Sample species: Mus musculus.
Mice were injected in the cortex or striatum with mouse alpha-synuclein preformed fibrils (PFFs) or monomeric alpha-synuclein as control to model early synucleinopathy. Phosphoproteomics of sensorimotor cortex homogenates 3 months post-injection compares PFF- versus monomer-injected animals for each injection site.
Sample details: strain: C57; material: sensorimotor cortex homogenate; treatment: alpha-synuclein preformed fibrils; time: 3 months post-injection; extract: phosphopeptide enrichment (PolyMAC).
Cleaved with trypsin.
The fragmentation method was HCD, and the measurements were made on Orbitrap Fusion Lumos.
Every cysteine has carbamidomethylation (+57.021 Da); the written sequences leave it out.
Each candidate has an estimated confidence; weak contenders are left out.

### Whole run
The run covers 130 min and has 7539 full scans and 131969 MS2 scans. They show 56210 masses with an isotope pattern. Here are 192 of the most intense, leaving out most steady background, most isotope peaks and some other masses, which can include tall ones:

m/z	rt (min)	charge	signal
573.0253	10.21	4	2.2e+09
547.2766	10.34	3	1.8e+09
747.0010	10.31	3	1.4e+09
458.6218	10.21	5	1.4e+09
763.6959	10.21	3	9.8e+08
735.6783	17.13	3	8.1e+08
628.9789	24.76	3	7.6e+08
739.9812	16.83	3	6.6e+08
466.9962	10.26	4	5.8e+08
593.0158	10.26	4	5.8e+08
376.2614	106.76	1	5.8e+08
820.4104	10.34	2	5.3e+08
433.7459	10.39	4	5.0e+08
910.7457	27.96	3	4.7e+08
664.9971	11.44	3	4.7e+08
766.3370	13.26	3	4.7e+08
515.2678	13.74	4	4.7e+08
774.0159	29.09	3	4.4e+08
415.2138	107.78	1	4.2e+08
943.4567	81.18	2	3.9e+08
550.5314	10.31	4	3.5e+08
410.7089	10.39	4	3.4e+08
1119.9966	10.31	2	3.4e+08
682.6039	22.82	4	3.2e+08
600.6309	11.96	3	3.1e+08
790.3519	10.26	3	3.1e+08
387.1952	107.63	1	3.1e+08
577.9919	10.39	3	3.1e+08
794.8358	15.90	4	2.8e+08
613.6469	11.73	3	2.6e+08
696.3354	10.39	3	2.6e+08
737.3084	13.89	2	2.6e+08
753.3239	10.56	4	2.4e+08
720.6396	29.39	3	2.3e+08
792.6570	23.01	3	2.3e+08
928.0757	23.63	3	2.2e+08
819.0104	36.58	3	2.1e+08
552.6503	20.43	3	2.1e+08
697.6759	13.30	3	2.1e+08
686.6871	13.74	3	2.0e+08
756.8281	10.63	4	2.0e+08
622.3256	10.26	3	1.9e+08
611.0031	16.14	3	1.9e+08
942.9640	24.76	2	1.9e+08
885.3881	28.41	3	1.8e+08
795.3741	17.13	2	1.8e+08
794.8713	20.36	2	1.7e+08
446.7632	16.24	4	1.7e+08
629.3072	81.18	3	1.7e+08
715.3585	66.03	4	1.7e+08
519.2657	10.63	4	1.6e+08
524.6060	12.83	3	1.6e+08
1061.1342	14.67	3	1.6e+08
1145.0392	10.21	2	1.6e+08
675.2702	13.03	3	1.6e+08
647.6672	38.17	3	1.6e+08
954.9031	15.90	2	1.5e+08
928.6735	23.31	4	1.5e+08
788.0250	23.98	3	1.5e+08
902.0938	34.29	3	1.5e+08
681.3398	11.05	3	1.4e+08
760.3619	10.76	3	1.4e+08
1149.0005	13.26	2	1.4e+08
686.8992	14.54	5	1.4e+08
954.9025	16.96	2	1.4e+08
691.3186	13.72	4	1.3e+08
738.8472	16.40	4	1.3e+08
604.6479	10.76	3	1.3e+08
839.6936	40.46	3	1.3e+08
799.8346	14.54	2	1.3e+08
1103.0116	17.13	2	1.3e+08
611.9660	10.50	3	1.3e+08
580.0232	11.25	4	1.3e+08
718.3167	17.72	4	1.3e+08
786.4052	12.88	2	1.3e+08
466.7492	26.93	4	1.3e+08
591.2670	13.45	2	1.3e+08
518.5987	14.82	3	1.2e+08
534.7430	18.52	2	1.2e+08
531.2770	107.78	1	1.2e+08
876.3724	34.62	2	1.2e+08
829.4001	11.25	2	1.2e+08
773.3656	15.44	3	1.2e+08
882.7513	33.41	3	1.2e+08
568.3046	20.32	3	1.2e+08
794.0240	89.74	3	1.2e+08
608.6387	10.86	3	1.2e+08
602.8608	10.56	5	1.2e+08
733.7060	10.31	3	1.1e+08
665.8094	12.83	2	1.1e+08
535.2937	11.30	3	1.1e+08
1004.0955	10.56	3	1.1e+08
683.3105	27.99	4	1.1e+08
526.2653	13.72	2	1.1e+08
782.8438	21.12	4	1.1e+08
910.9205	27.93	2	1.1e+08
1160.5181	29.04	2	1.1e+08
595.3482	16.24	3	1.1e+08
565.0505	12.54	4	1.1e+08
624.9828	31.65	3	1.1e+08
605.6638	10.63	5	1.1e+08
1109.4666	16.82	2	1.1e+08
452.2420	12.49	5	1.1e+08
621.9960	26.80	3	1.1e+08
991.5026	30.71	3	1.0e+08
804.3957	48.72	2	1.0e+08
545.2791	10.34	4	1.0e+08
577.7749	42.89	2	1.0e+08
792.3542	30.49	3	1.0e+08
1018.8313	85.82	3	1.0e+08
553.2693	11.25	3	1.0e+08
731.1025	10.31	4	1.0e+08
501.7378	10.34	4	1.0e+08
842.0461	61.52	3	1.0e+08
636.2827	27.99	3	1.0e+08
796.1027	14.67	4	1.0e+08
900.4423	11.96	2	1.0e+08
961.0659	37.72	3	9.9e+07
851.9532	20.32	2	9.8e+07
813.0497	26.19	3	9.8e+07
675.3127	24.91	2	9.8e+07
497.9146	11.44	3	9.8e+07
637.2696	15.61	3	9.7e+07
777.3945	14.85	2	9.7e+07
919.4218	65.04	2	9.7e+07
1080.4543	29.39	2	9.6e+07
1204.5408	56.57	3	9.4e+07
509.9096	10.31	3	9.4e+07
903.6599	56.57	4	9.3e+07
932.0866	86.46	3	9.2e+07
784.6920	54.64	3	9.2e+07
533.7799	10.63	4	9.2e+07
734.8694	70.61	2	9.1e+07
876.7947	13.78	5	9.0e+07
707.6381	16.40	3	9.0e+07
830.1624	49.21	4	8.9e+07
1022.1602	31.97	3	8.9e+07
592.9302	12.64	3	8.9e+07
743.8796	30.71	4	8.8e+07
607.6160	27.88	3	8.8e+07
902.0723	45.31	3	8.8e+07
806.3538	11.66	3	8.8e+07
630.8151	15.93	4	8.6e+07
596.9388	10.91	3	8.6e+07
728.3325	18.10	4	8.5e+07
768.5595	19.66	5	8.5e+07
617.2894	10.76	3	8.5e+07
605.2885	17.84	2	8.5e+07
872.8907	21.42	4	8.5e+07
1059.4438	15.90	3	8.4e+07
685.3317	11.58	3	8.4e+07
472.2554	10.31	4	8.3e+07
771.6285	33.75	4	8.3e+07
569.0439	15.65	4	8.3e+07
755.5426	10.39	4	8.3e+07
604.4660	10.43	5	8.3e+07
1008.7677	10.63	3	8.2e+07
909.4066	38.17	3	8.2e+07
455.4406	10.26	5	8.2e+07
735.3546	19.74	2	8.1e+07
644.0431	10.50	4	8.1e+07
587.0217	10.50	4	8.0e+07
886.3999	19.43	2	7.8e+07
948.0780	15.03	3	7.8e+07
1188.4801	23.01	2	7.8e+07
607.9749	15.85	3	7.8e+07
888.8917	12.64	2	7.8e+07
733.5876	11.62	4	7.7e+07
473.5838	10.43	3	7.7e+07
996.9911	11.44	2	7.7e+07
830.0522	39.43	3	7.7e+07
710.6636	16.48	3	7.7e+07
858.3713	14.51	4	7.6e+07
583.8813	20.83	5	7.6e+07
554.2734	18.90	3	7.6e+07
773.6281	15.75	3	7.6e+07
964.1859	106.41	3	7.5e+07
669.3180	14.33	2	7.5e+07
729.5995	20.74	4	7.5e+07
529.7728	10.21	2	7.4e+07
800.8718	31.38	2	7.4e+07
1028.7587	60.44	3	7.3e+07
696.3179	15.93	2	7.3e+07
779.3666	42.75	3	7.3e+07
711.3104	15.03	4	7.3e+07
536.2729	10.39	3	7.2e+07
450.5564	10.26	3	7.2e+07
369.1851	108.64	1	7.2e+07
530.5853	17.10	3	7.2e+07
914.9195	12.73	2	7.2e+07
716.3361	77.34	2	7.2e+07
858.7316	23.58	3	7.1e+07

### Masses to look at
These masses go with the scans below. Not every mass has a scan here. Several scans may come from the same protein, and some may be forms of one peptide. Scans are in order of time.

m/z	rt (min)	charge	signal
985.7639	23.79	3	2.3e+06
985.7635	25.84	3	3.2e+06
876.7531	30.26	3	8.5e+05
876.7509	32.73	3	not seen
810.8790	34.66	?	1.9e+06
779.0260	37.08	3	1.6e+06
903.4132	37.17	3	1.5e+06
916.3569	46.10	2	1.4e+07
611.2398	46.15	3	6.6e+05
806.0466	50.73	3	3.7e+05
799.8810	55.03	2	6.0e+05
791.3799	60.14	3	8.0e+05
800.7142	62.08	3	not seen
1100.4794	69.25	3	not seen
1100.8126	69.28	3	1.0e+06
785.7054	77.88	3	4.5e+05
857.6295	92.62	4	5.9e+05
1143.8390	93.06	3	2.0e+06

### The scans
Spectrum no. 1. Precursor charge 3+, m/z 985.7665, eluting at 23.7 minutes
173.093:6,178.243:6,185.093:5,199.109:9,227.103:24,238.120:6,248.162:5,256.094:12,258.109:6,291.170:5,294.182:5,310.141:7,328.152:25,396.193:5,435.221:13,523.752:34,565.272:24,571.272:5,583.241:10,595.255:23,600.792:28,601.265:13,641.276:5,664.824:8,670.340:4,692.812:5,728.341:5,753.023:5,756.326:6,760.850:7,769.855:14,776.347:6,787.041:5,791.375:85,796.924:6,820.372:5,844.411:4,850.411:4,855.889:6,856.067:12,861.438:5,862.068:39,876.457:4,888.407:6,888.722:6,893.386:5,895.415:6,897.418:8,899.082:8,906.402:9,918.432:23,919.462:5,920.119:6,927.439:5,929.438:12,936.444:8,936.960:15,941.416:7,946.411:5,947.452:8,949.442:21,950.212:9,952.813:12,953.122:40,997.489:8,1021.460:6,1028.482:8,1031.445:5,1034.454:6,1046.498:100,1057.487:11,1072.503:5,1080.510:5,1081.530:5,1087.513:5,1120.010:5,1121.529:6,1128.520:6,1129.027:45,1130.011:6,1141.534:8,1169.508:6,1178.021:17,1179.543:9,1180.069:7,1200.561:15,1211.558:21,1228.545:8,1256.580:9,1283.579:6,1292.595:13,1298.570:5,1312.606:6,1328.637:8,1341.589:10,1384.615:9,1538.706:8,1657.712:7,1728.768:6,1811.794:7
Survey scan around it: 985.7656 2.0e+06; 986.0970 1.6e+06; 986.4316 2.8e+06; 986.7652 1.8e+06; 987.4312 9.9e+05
What each peak is:
185.093: PS internal
199.109: TP internal
227.103: EP internal
256.094: b3-H2O
291.170: y3
310.141: PET-H2O internal
328.152: PET internal
396.193: y8^2
435.221: y5
523.752: y11^2
565.272: y12-H3PO4^2
571.272: b11^2
583.241: b6-H2O
595.255: y6
600.792: y13-H3PO4^2
641.276: PETPSE internal
664.824: y15-H3PO4^2
670.340: PSEKVE internal
756.326: b15-H2O^2
791.375: y8
820.372: b17-H2O^2
844.411: y9-H2O
855.889: b18-H2O^2
906.402: b19-H3PO4^2
949.442: y10
1021.460: y21^2
1028.482: y11-H2O
1046.498: y11
1080.510: y23-H3PO4^2
1129.027: y24-H3PO4^2
1141.534: b11
1169.508: y24-NH3^2
1178.021: y24^2
1179.543: y25-H3PO4^2
1200.561: y13-H3PO4
1228.545: y25^2
1292.595: y27-H3PO4^2
1298.570: y13
1328.637: y15-H3PO4
1341.589: y27^2
1657.712: b17
1728.768: b18
1811.794: b19-H3PO4
First choice: GSEPETPSEKVEGSN(deam)GAAT(ph)PSAPVCGSGSK (confidence 90%)

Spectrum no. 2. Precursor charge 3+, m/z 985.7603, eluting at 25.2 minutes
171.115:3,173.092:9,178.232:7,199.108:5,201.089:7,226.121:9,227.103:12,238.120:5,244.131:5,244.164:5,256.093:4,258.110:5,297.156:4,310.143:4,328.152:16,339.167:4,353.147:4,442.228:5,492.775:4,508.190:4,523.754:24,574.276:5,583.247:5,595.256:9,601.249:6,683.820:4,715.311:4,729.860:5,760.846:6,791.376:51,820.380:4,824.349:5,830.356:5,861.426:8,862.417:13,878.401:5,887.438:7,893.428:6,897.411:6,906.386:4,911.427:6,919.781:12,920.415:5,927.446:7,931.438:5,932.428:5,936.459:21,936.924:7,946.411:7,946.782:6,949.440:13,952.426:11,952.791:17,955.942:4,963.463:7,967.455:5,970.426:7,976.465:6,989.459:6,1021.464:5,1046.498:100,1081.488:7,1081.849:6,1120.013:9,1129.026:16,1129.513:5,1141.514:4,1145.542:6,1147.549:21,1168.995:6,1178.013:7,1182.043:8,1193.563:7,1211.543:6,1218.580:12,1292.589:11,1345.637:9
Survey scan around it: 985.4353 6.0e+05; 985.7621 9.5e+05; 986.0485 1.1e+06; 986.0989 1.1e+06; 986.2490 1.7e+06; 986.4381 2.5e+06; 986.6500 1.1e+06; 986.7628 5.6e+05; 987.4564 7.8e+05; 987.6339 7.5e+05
Same precursor as scan 1, but 2 min later. A modification may sit on another residue here, which would move the fragments between the two sites. The peaks in common include that scan's y6, y8, y10, y11, y11^2 and y24^2.
What each peak is:
171.115: TP-CO internal
173.092: AT internal
199.108: TP internal
226.121: AAT-H2O internal
227.103: EP internal
244.131: AAT internal
256.093: b3-H2O
310.143: PET-H2O internal
328.152: PET internal
353.147: b4-H2O
523.754: y11^2
574.276: y12^2
583.247: b6-H2O
595.256: y6
601.249: b6
791.376: y8
862.417: y9
931.438: y10-H2O
932.428: y10-NH3
949.440: y10
1046.498: y11
1129.026: y24-H3PO4^2
1147.549: y12
1168.995: y24-H2O^2
1178.013: y24^2
1218.580: y13
1292.589: y27-H3PO4^2
First choice: GSEPETPS(ph)EKVEGSN(deam)GAATPSAPVCGSGSK (confidence 90%)

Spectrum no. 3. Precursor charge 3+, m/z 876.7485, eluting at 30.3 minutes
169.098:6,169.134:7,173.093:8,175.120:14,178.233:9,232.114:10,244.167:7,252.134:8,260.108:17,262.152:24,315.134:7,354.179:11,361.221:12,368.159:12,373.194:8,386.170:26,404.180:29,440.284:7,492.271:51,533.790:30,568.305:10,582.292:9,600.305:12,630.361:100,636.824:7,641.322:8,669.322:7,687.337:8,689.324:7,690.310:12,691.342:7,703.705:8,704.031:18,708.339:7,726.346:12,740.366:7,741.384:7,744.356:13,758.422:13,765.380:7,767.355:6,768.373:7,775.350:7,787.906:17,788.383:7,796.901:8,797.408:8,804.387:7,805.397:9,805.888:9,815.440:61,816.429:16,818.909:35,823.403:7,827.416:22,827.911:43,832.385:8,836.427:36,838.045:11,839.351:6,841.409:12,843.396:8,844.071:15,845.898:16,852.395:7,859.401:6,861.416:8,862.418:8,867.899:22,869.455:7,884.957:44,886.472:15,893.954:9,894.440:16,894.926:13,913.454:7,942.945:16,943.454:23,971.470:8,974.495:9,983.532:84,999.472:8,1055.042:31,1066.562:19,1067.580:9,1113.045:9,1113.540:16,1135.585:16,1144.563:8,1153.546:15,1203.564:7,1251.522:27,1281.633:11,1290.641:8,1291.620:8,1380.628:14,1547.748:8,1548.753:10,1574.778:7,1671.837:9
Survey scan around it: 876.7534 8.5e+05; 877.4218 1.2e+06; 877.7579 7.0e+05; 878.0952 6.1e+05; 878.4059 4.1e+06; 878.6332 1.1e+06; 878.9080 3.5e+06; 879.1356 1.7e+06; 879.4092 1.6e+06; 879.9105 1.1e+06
What each peak is:
169.098: PA internal
173.093: AT internal
175.120: y1
252.134: GPP internal
262.152: y2
354.179: PAGQ internal
361.221: y3
386.170: b5-H2O
404.180: b5
492.271: y10^2
533.790: y11-H3PO4^2
582.292: b7-H2O
600.305: b7
630.361: y6
669.322: b8-H2O
687.337: b8
726.346: b9-H2O
744.356: b9
758.422: y7
796.901: y17-H3PO4^2
797.408: y17-H3PO4^2 13C
815.440: y8
823.403: b10-H2O
841.409: b10
845.898: y17^2
869.455: y9-NH3
886.472: y9
893.954: y19-H3PO4^2
942.945: y19^2
943.454: y19^2 13C
971.470: y20^2
983.532: y10
1066.562: y11-H3PO4
1113.045: y23^2
1113.540: y23^2 13C
1290.641: b15
1547.748: b18-H3PO4
1548.753: b18-H3PO4 13C
First choice: SSGATPVSGPPPPSASST(ph)PAGQPTAVSR (confidence 70%); else SSGATPVSGPPPPSAS(ph)STPAGQPTAVSR (confidence 10%); else SSGATPVSGPPPPSASS(ph)TPAGQPTAVSR (confidence 5%)

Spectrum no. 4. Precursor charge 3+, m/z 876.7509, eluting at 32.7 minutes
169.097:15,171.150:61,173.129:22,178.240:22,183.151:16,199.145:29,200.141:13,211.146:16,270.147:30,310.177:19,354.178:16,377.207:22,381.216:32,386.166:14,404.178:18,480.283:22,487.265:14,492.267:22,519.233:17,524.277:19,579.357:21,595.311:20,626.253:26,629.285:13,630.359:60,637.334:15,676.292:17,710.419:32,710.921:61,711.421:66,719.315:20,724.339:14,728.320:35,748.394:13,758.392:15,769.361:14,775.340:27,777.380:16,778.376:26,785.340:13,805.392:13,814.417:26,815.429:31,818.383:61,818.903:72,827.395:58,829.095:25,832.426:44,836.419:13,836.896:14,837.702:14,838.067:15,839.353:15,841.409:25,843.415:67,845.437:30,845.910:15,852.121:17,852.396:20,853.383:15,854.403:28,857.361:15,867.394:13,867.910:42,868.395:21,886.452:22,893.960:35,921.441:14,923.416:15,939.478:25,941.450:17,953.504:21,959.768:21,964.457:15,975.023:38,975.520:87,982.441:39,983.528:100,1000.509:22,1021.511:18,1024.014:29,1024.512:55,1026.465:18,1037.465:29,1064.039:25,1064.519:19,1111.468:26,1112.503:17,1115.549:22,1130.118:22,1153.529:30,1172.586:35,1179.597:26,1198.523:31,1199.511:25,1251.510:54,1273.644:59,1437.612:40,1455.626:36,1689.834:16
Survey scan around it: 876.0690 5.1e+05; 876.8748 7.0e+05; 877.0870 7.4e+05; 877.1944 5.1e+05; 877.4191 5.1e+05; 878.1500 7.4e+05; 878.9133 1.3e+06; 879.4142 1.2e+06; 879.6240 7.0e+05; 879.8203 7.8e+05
What each peak is:
386.166: b5-H2O
404.178: b5
492.267: y10^2
630.359: y6
815.429: y8
836.896: y17-H2O^2
841.409: b10
845.437: y18-H3PO4^2
845.910: y17^2
893.960: y19-H3PO4^2
983.528: y10
1064.039: y23-H3PO4^2
1064.519: y22^2
1689.834: y18-H3PO4
First choice: SSGATPVSGPPPPSAS(ph)STPAGQPTAVSR (confidence 25%); else SSGATPVSGPPPPSASS(ph)TPAGQPTAVSR (confidence 25%); else SSGATPVSGPPPPSASST(ph)PAGQPTAVSR (confidence 25%); else SSGATPVSGPPPPS(ph)ASSTPAGQPTAVSR (confidence 10%)

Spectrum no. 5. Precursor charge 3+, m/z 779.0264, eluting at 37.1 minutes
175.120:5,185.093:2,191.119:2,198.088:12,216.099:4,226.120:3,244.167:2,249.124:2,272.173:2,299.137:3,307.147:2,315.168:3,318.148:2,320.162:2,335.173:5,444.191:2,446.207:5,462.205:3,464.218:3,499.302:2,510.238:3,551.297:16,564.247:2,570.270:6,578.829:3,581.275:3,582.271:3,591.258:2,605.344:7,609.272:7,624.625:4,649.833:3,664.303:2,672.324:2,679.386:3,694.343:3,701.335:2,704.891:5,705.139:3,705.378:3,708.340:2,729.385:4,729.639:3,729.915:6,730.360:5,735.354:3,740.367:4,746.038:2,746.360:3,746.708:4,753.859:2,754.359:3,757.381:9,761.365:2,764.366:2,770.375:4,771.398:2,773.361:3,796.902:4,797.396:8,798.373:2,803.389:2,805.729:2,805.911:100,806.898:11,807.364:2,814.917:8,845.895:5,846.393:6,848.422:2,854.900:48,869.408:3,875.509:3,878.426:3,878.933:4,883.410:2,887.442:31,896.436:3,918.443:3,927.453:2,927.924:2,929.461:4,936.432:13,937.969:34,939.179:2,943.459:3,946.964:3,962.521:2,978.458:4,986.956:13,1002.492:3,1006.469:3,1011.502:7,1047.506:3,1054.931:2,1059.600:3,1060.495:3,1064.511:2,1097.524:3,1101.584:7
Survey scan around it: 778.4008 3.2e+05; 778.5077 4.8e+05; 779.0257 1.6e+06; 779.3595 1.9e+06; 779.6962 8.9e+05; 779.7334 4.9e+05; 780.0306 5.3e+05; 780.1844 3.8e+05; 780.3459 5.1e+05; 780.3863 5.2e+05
What each peak is:
175.120: y1
185.093: PS internal
198.088: b3-H2O
216.099: b3
249.124: FT internal
320.162: AFT internal
446.207: b5-H2O
464.218: b5
551.297: y9^2
605.344: y5
609.272: b6-H2O
649.833: y11-H3PO4^2
746.360: precursor-H3PO4^3
753.859: y12-H2O^2
754.359: y12-H2O^2 13C
757.381: y13-H3PO4^2
805.911: y14-H3PO4^2
845.895: y14-H2O^2
846.393: y14-NH3^2
848.422: y7
854.900: y14^2
887.442: y15-H3PO4^2
927.924: y15-NH3^2
936.432: y15^2
937.969: y16-H3PO4^2
986.956: y16^2
1011.502: y17-H3PO4^2
1060.495: y17^2
1101.584: y9
First choice: GSAFTYPSQQS(ph)PRNEPYVAR (confidence 98%)

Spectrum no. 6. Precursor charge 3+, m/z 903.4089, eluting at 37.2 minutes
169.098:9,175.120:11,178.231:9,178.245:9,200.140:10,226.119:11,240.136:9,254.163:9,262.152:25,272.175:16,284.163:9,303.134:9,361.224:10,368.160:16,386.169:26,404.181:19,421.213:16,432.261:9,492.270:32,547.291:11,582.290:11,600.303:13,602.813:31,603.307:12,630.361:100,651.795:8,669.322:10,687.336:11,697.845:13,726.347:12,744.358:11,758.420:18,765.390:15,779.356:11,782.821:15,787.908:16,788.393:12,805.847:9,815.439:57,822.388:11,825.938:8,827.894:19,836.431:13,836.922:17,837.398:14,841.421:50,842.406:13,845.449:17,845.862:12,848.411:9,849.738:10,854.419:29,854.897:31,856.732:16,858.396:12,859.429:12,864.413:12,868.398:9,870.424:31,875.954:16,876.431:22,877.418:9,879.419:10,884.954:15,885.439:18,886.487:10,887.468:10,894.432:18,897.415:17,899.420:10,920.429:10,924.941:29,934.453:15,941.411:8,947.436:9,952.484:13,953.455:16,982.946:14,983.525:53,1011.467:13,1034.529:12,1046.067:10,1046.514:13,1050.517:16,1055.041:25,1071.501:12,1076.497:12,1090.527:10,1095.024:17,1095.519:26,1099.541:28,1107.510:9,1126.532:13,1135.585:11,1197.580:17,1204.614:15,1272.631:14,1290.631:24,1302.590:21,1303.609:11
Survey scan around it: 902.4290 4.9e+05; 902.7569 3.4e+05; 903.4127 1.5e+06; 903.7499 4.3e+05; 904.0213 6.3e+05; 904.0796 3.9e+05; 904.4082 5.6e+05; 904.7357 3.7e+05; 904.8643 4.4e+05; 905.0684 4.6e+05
What each peak is:
175.120: y1
226.119: PAG internal
262.152: y2
284.163: PVS internal
303.134: b4
361.224: y3
386.169: b5-H2O
404.181: b5
432.261: y4
492.270: y10^2
547.291: PPPPSA internal
582.290: b7-H2O
600.303: b7
630.361: y6
669.322: b8-H2O
687.336: b8
726.347: b9-H2O
744.358: b9
758.420: y7
815.439: y8
841.421: b10
886.487: y9
897.415: precursor-H2O^3
982.946: y19^2
983.525: y10
1272.631: b15-H2O
1290.631: b15
1302.590: y27-NH3^2
First choice: SSGATPVSGPPPPSASS(ph)T(ph)PAGQPTAVSR (confidence 20%); else SSGATPVSGPPPPSAS(ph)S(ph)TPAGQPTAVSR (confidence 20%); else SSGATPVSGPPPPSAS(ph)ST(ph)PAGQPTAVSR (confidence 20%); else SSGATPVSGPPPPS(ph)ASS(ph)TPAGQPTAVSR (confidence 15%)

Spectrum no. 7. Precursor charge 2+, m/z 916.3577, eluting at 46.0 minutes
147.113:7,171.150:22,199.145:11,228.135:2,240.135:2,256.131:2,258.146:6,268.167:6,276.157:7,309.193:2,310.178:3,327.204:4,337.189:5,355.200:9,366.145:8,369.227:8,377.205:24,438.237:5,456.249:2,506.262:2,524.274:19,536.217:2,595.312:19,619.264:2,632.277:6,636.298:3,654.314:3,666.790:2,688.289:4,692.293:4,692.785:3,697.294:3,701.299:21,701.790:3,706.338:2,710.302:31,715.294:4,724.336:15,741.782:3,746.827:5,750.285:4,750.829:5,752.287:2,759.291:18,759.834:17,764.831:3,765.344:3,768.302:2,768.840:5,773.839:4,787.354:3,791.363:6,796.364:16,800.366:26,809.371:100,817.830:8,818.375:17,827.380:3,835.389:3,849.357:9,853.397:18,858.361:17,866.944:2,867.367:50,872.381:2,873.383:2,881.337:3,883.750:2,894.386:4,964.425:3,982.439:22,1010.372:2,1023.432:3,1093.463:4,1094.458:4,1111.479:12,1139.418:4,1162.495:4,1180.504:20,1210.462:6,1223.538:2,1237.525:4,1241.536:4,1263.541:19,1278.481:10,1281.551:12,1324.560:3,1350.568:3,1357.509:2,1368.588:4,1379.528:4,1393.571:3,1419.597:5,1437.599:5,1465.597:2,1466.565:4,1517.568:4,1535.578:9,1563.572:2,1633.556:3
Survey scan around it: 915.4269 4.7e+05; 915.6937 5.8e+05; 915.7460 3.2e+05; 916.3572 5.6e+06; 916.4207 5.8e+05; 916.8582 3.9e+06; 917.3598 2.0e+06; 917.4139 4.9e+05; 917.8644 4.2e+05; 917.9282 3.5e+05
What each peak is:
147.113: y1
171.150: a2
199.145: b2
258.146: y2-H2O
268.167: b3-H3PO4
276.157: y2
355.200: b4-H3PO4
366.145: b3
377.205: y3
456.249: b5-H3PO4
506.262: y4-H2O
524.274: y4
536.217: b5-H2O
595.312: y5
706.338: y6-H2O
752.287: b7-H3PO4
768.302: y13-H3PO4^2
817.830: y14-H3PO4^2
835.389: y7-H2O
853.397: y7
867.367: precursor-H3PO4^2
881.337: b8-H3PO4
964.425: y8-H2O
982.439: y8
1010.372: b9-H3PO4
1093.463: y9-H2O
1094.458: y9-NH3
1111.479: y9
1139.418: b10-H3PO4
1180.504: y10-H3PO4
1210.462: b11-H3PO4
1278.481: y10
1281.551: y11-H3PO4
1368.588: y12-H3PO4
1379.528: y11
1466.565: y12
1535.578: y13-H3PO4
1633.556: y13
First choice: VVS(ph)STS(ph)EEEEAFTEK (confidence 99%)

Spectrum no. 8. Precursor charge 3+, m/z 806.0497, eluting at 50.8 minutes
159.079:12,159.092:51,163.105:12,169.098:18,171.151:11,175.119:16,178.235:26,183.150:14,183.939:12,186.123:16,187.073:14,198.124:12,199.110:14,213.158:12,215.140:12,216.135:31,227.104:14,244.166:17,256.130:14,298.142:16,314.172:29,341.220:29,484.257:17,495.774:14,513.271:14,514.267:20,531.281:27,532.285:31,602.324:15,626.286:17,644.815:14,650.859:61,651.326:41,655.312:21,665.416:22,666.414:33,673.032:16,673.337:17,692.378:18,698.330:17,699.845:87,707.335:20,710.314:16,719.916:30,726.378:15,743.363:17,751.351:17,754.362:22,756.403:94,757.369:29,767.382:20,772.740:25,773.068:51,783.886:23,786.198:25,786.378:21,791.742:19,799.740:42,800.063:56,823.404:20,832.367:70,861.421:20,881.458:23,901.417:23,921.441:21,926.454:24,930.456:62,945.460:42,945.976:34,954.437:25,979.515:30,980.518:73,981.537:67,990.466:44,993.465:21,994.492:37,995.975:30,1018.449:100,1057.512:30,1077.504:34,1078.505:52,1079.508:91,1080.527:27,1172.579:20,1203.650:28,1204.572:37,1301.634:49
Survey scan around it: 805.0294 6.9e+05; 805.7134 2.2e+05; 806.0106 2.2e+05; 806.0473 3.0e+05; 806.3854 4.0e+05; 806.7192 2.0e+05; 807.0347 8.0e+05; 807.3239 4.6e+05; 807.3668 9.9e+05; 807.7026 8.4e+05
What each peak is:
159.092: W immonium
244.166: y2
341.220: NLL internal
602.324: y11-H3PO4^2
650.859: y12-H3PO4^2
651.326: y11^2
655.312: b11^2
699.845: y12^2
783.886: y13-H2O^2
832.367: b7
861.421: y7-H2O
930.456: b16-H2O^2
993.465: y8
994.492: b17-H2O^2
1018.449: b8
1203.650: y11-H3PO4
1204.572: y10
1301.634: y11
First choice: RQVDEGM(ox)WPPPNNLLNQS(ph)PK (confidence 90%)

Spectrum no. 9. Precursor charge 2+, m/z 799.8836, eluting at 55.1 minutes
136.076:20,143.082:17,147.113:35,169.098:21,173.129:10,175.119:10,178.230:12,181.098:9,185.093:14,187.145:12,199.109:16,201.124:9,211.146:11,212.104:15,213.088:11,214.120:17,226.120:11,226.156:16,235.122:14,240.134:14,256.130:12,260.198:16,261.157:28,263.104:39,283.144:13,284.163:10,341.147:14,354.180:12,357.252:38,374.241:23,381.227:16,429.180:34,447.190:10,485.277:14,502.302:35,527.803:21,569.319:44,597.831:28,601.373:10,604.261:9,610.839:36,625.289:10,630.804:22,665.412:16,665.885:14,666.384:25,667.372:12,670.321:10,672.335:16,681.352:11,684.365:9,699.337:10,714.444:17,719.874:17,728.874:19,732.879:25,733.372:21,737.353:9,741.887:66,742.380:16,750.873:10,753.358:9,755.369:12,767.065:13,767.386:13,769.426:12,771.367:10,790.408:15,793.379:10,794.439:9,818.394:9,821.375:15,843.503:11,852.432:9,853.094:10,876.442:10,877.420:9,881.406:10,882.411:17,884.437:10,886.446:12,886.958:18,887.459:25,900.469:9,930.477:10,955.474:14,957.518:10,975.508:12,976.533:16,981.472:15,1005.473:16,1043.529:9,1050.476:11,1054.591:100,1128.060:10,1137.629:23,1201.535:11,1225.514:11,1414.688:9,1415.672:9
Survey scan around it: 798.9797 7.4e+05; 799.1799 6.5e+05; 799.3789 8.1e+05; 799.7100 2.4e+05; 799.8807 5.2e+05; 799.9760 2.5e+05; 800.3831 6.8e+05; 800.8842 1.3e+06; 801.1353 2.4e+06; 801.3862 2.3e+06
What each peak is:
147.113: y1
261.157: y2
263.104: b2
341.147: PNE internal
374.241: y3
447.190: b4-H3PO4
485.277: y4-NH3
502.302: y4
527.803: y9^2
569.319: y10-H3PO4^2
601.373: y5
714.444: y6
843.503: y7
1054.591: y9
1137.629: y10-H3PO4
1225.514: b10
First choice: FDTT(ph)PNELVQLNK (confidence 98%)

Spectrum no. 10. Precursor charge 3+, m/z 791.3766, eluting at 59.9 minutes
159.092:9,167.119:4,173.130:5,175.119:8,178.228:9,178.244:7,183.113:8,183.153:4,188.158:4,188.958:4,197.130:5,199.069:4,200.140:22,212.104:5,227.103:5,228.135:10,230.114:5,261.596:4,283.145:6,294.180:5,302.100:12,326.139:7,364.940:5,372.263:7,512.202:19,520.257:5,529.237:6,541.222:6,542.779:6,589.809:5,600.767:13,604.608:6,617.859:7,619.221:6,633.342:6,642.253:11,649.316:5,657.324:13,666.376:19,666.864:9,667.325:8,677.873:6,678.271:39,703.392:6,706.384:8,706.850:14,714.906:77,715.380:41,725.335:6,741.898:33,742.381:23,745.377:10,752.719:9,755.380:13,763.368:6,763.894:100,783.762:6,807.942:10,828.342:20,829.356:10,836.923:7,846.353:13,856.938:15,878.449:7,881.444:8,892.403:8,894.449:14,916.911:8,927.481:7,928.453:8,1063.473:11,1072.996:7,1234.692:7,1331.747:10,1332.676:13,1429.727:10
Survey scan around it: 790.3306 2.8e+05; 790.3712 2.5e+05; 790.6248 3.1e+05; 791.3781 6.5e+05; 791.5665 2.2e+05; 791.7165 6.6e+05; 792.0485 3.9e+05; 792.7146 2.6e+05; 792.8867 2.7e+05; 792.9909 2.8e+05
What each peak is:
159.092: W immonium
200.140: a2
212.104: PN internal
228.135: b2
302.100: DEG internal
326.139: b3-NH3
372.263: y3
512.202: b5-NH3
520.257: PPPNN internal
529.237: b5
617.859: y11-H3PO4^2
633.342: PPPNNL internal
642.253: b6-H2O
649.316: y5-H2O
666.376: y12-H3PO4^2
667.325: y5
706.850: y12-NH3^2
714.906: y13-H3PO4^2
755.380: y13-NH3^2
763.894: y13^2
807.942: y14-H3PO4^2
828.342: b7-H2O
846.353: b7
856.938: y14^2
894.449: y7
1072.996: y18^2
1234.692: y11-H3PO4
1331.747: y12-H3PO4
1332.676: y11
1429.727: y12
First choice: QVDEGMWPPPNNLLNQS(ph)PKK (confidence 90%)

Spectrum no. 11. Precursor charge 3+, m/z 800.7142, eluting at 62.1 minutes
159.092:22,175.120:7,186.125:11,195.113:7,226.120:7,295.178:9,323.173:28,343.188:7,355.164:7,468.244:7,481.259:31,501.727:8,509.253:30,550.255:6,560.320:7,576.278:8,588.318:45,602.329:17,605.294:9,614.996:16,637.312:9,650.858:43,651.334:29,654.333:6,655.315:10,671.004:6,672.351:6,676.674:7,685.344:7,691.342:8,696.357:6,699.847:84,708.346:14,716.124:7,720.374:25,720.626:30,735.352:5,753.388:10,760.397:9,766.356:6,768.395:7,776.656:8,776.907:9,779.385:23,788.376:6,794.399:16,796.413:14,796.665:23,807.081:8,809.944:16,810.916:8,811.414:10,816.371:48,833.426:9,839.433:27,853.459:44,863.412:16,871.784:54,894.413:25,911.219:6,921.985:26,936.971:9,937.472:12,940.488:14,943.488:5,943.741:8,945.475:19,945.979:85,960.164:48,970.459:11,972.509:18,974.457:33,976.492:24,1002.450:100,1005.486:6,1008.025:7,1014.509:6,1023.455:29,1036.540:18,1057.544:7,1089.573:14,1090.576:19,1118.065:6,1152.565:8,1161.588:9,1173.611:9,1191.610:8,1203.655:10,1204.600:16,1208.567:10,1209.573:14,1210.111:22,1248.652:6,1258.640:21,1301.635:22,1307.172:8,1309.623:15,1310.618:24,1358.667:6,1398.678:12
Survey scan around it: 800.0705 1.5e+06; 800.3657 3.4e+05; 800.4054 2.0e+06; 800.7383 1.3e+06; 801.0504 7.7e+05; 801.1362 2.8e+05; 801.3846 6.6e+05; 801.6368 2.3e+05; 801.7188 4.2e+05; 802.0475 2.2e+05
Compared with scan 8, this peptide measures about 16.01 Da lighter. Shared peaks include scan 8's y11 and y12^2. Moved by the same mass: that scan's b7 to 816.371, b8 to 1002.450.
What each peak is:
159.092: W immonium
481.259: b4-H2O
501.727: b8^2
550.255: b9^2
602.329: y11-H3PO4^2
650.858: y12-H3PO4^2
691.342: y12-NH3^2
699.847: y12^2
766.356: y6
788.376: a7
816.371: b7
974.457: a8
1002.450: b8
1203.655: y11-H3PO4
1301.635: y11
1398.678: y12
First choice: RQVDEGMWPPPNNLLNQS(ph)PK (confidence 60%)

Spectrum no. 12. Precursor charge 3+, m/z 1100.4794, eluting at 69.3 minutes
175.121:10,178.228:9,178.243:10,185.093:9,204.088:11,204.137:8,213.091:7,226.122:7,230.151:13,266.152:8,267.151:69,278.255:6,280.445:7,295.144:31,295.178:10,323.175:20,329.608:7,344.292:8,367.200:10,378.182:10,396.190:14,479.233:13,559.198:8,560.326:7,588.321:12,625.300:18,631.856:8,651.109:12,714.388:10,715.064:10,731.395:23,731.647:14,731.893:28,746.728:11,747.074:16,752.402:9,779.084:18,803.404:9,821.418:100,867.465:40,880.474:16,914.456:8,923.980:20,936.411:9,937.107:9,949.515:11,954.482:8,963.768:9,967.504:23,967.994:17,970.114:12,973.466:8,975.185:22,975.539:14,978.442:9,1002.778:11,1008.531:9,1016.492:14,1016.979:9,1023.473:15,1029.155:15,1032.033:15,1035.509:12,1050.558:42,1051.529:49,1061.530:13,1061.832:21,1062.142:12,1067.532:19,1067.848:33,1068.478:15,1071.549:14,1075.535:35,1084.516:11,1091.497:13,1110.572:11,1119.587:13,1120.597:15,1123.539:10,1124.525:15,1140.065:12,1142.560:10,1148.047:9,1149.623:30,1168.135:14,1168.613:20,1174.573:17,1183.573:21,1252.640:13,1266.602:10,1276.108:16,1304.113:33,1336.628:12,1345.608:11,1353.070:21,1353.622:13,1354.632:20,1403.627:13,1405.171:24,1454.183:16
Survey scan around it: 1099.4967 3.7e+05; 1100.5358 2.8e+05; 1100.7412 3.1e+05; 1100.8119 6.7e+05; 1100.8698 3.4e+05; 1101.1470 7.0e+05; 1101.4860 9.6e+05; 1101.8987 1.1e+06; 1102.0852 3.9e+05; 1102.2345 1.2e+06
What each peak is:
204.137: y2
267.151: a2
295.144: b2
367.200: y3
378.182: b3-H2O
396.190: b3
479.233: b4-H2O
625.300: y6
631.856: y12^2
752.402: y14-NH3^2
803.404: y8-H2O
821.418: y8
880.474: y17-H3PO4^2
923.980: y18-H3PO4^2
949.515: y9
967.504: y19-H3PO4^2
1016.492: y19^2
1032.033: y20-H3PO4^2
1050.558: y10
1075.535: y21-H3PO4^2
1124.525: y21^2
1140.065: y22-H3PO4^2
1149.623: y11
1183.573: y23-H3PO4^2
1353.070: y26-H3PO4^2
1403.627: y27-H3PO4^2
First choice: FFTTGS(ph)DSESESSLS(ph)GEELVTKPVSGNYGK (confidence 45%); else FFTT(ph)GSDSESESSLS(ph)GEELVTKPVSGNYGK (confidence 15%); else FFTTGS(ph)DSESESS(ph)LSGEELVTKPVSGNYGK (confidence 15%); else FFTT(ph)GSDSESESS(ph)LSGEELVTKPVSGNYGK (confidence 5%)

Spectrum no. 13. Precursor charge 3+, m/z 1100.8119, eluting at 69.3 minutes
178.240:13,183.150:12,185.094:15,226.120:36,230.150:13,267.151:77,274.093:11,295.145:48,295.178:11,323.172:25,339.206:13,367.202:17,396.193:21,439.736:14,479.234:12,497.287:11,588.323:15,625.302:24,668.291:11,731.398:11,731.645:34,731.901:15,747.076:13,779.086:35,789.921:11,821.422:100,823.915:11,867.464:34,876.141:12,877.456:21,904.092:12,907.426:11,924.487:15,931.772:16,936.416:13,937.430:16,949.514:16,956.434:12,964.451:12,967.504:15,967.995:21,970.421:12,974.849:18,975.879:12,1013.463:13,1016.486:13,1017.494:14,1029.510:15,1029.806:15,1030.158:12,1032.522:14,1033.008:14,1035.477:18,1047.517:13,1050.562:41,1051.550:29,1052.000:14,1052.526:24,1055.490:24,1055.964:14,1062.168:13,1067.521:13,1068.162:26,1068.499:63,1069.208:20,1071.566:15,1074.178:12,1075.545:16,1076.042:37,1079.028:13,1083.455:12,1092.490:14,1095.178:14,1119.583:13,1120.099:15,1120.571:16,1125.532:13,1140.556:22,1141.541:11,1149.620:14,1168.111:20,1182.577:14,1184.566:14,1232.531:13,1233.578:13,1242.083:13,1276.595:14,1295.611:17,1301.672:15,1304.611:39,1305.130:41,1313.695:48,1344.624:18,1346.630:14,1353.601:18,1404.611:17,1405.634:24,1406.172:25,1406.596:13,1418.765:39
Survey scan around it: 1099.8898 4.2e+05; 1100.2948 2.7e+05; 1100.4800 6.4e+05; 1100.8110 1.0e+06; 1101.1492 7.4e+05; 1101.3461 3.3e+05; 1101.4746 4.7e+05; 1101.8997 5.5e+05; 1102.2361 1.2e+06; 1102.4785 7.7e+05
What each peak is:
267.151: a2
295.145: b2
367.202: y3
396.193: b3
479.234: b4-H2O
625.302: y6
821.422: y8
823.915: y16-H3PO4^2
949.514: y9
964.451: y18-NH3^2
967.504: y19-H3PO4^2
1016.486: y19^2
1050.562: y10
1075.545: y21-H3PO4^2
1076.042: y21-H3PO4^2 13C
1149.620: y11
First choice: FFTTGS(ph)DSESESSLS(ph)GEELVTKPVSGNYGK as its M+1 isotope (confidence 35%); else FFTTGSDS(ph)ESESSLS(ph)GEELVTKPVSGNYGK as its M+1 isotope (confidence 25%); else FFTT(ph)GSDSESESSLS(ph)GEELVTKPVSGNYGK as its M+1 isotope (confidence 10%)

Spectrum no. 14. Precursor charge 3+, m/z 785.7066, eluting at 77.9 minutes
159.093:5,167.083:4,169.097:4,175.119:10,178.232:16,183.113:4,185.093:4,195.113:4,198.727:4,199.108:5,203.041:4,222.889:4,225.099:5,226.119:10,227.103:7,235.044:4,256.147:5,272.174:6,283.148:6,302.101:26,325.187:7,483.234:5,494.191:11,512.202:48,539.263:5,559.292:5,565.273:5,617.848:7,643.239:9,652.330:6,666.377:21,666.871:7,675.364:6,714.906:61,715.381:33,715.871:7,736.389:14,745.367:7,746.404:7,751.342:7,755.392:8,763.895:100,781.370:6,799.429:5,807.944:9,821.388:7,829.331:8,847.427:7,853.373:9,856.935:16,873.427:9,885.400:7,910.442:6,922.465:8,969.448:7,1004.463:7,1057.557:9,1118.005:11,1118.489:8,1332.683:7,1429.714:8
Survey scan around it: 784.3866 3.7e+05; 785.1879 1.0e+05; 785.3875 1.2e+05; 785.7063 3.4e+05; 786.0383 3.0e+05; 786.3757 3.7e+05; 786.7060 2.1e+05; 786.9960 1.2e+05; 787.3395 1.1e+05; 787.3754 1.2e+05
Relative to scan 10, the neutral mass is about 17.01 Da lighter. Recurring here: scan 10's y11, y12, y13^2 and y14^2. Shifted by that mass: that scan's b7 to 829.331.
What each peak is:
159.093: W immonium
183.113: a2
195.113: PP internal
302.101: DEG internal
494.191: b5-H2O
512.202: b5
539.263: y4
617.848: y11-H3PO4^2
643.239: b6
666.377: y12-H3PO4^2
714.906: y13-H3PO4^2
715.381: y12^2
755.392: y13-NH3^2
763.895: y13^2
781.370: y6
807.944: y14-H3PO4^2
829.331: b7
856.935: y14^2
922.465: y15^2
1332.683: y11
1429.714: y12
First choice: (pyro)-QVDEGMWPPPNNLLNQS(ph)PKK (confidence 90%)

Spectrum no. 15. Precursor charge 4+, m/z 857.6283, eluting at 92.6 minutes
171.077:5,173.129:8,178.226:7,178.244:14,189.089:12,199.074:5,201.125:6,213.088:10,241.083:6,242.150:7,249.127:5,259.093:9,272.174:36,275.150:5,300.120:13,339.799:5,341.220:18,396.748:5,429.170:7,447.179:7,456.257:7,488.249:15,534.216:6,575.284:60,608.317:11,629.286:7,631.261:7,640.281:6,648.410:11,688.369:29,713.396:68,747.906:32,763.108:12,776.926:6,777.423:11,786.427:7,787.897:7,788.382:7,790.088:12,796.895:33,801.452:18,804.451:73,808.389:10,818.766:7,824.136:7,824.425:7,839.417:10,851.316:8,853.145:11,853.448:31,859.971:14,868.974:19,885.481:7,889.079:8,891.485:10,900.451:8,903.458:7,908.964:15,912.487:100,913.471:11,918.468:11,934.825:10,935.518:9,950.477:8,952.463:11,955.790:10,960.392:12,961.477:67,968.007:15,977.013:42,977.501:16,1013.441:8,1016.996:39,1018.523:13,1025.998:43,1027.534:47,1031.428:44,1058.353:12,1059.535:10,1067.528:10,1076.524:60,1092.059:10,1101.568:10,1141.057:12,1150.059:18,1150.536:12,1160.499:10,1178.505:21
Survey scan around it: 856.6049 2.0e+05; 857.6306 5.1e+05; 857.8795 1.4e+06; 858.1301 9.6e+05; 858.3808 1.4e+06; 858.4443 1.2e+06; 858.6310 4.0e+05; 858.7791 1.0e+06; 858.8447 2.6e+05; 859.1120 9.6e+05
What each peak is:
171.077: b2-H2O
173.129: SL-CO internal
189.089: b2
201.125: SL internal
241.083: EE-H2O internal
249.127: FT internal
259.093: EE internal
272.174: y2
300.120: b3-H2O
429.170: b4-H2O
447.179: b4
488.249: y4
534.216: b5
575.284: y5
629.286: b6-H2O
688.369: y6
713.396: y12^2
747.906: y13-H3PO4^2
787.897: y13-H2O^2
788.382: y13-NH3^2
796.895: y13^2
801.452: y7
804.451: y14-H3PO4^2
853.448: y14^2
868.974: y15-H3PO4^2
908.964: y15-H2O^2
912.487: y8-H2O
913.471: y8-NH3
952.463: y16-H2O^2
960.392: b9-H3PO4
961.477: y16^2
977.013: y17-H3PO4^2
1016.996: y17-H2O^2
1025.998: y17^2
1027.534: y18-H3PO4^2
1031.428: b10-H3PO4
1059.535: y9
1067.528: y18-H2O^2
1076.524: y18^2
1141.057: y19-H2O^2
1150.059: y19^2
1178.505: b11-H3PO4
First choice: STEESLS(ph)EDAFTESELS(ph)PIREELLSSEPR (confidence 65%); else STEES(ph)LSEDAFTESELS(ph)PIREELLSSEPR (confidence 30%)

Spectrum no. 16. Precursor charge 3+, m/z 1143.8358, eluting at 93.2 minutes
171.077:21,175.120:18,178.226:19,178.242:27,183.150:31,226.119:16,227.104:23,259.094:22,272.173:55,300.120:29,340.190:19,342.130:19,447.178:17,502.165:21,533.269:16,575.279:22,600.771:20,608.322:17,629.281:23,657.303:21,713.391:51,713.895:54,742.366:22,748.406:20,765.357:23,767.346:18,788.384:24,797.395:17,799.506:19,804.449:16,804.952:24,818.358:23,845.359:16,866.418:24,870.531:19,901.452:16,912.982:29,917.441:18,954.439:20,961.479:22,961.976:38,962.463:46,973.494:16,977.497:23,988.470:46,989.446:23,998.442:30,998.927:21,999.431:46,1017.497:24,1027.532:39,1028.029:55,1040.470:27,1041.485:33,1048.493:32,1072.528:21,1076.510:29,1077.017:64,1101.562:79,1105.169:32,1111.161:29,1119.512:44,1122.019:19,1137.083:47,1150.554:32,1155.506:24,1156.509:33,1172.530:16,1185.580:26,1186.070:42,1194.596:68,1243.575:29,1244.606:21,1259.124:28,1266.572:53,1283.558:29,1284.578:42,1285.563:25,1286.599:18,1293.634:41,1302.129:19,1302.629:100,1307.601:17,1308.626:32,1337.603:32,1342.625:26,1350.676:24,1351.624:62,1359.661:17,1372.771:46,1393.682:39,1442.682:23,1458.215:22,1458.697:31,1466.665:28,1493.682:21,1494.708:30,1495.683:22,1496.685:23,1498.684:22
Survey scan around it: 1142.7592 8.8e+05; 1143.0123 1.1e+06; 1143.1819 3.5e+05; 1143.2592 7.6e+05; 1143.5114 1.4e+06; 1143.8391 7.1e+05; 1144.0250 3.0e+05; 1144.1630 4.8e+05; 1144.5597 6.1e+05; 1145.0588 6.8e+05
What each peak is:
171.077: b2-H2O
175.120: y1
272.173: y2
300.120: b3-H2O
447.178: b4
575.279: y5
608.322: y10^2
629.281: b6-H3PO4
713.391: y12^2
713.895: y12^2 13C
788.384: y13-NH3^2
804.449: y14-H3PO4^2
804.952: y14-H3PO4^2 13C
845.359: b8-H3PO4
961.479: y16^2
961.976: y16^2 13C
1027.532: y18-H3PO4^2
1028.029: y18-H3PO4^2 13C
1076.510: y18^2
1077.017: y18^2 13C
1185.580: y20^2
1302.129: y23-H3PO4^2
1302.629: y23-H3PO4^2 13C
1307.601: y22^2
1342.625: y23-NH3^2
First choice: STEES(ph)LSEDAFTESELS(ph)PIREELLSSEPR as its M+2 isotope (confidence 40%); else S(ph)TEESLSEDAFTESELS(ph)PIREELLSSEPR as its M+2 isotope (confidence 30%); else ST(ph)EESLSEDAFTESELS(ph)PIREELLSSEPR as its M+2 isotope (confidence 10%)

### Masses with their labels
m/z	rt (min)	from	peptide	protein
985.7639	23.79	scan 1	GSEPETPSEKVEGSN(deam)GAAT(ph)PSAPVCGSGSK	Srcin1
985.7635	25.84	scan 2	GSEPETPS(ph)EKVEGSN(deam)GAATPSAPVCGSGSK	Srcin1
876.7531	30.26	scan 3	SSGATPVSGPPPPSASST(ph)PAGQPTAVSR (site uncertain)	Srcin1
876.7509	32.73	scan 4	SSGATPVSGPPPPSAS(ph)STPAGQPTAVSR (site uncertain)	Srcin1
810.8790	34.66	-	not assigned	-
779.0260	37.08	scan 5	GSAFTYPSQQS(ph)PRNEPYVAR	Kcnq3
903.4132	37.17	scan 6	SSGATPVSGPPPPSASS(ph)T(ph)PAGQPTAVSR (only a guess)	Srcin1, if the peptide is right
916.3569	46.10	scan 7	VVS(ph)STS(ph)EEEEAFTEK	Oxr1
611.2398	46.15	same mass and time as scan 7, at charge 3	VVS(ph)STS(ph)EEEEAFTEK	Oxr1
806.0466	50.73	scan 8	RQVDEGM(ox)WPPPNNLLNQS(ph)PK	Srcin1
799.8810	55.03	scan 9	FDTT(ph)PNELVQLNK	Oxr1
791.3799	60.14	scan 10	QVDEGMWPPPNNLLNQS(ph)PKK	Srcin1
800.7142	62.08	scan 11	RQVDEGMWPPPNNLLNQS(ph)PK (uncertain)	Srcin1, if the peptide is right
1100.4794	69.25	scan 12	FFTTGS(ph)DSESESSLS(ph)GEELVTKPVSGNYGK (only a guess)	Eif3c, if the peptide is right
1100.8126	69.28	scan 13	FFTTGS(ph)DSESESSLS(ph)GEELVTKPVSGNYGK as its M+1 isotope (only a guess)	Eif3c, if the peptide is right
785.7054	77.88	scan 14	(pyro)-QVDEGMWPPPNNLLNQS(ph)PKK	Srcin1
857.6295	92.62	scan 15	STEESLS(ph)EDAFTESELS(ph)PIREELLSSEPR (site uncertain)	Oxr1
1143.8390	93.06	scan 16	STEES(ph)LSEDAFTESELS(ph)PIREELLSSEPR as its M+2 isotope (only a guess)	Oxr1, if the peptide is right

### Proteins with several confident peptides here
- Scans 1, 2, 3, 4, 8, 10 and 14: 4 peptides of SRC kinase signaling inhibitor 1 (Srcin1, Q9QWI6). These scans cover residues 657-714 and 894-914 of its 1250 residues. Scans 6 and 11 may belong here too.
- Scans 7, 9 and 15: 3 peptides of Oxidation resistance protein 1 (Oxr1, Q4KMM3). These scans cover residues 115-127, 199-213 and 330-358 of its 866 residues. Scan 16 may belong here too.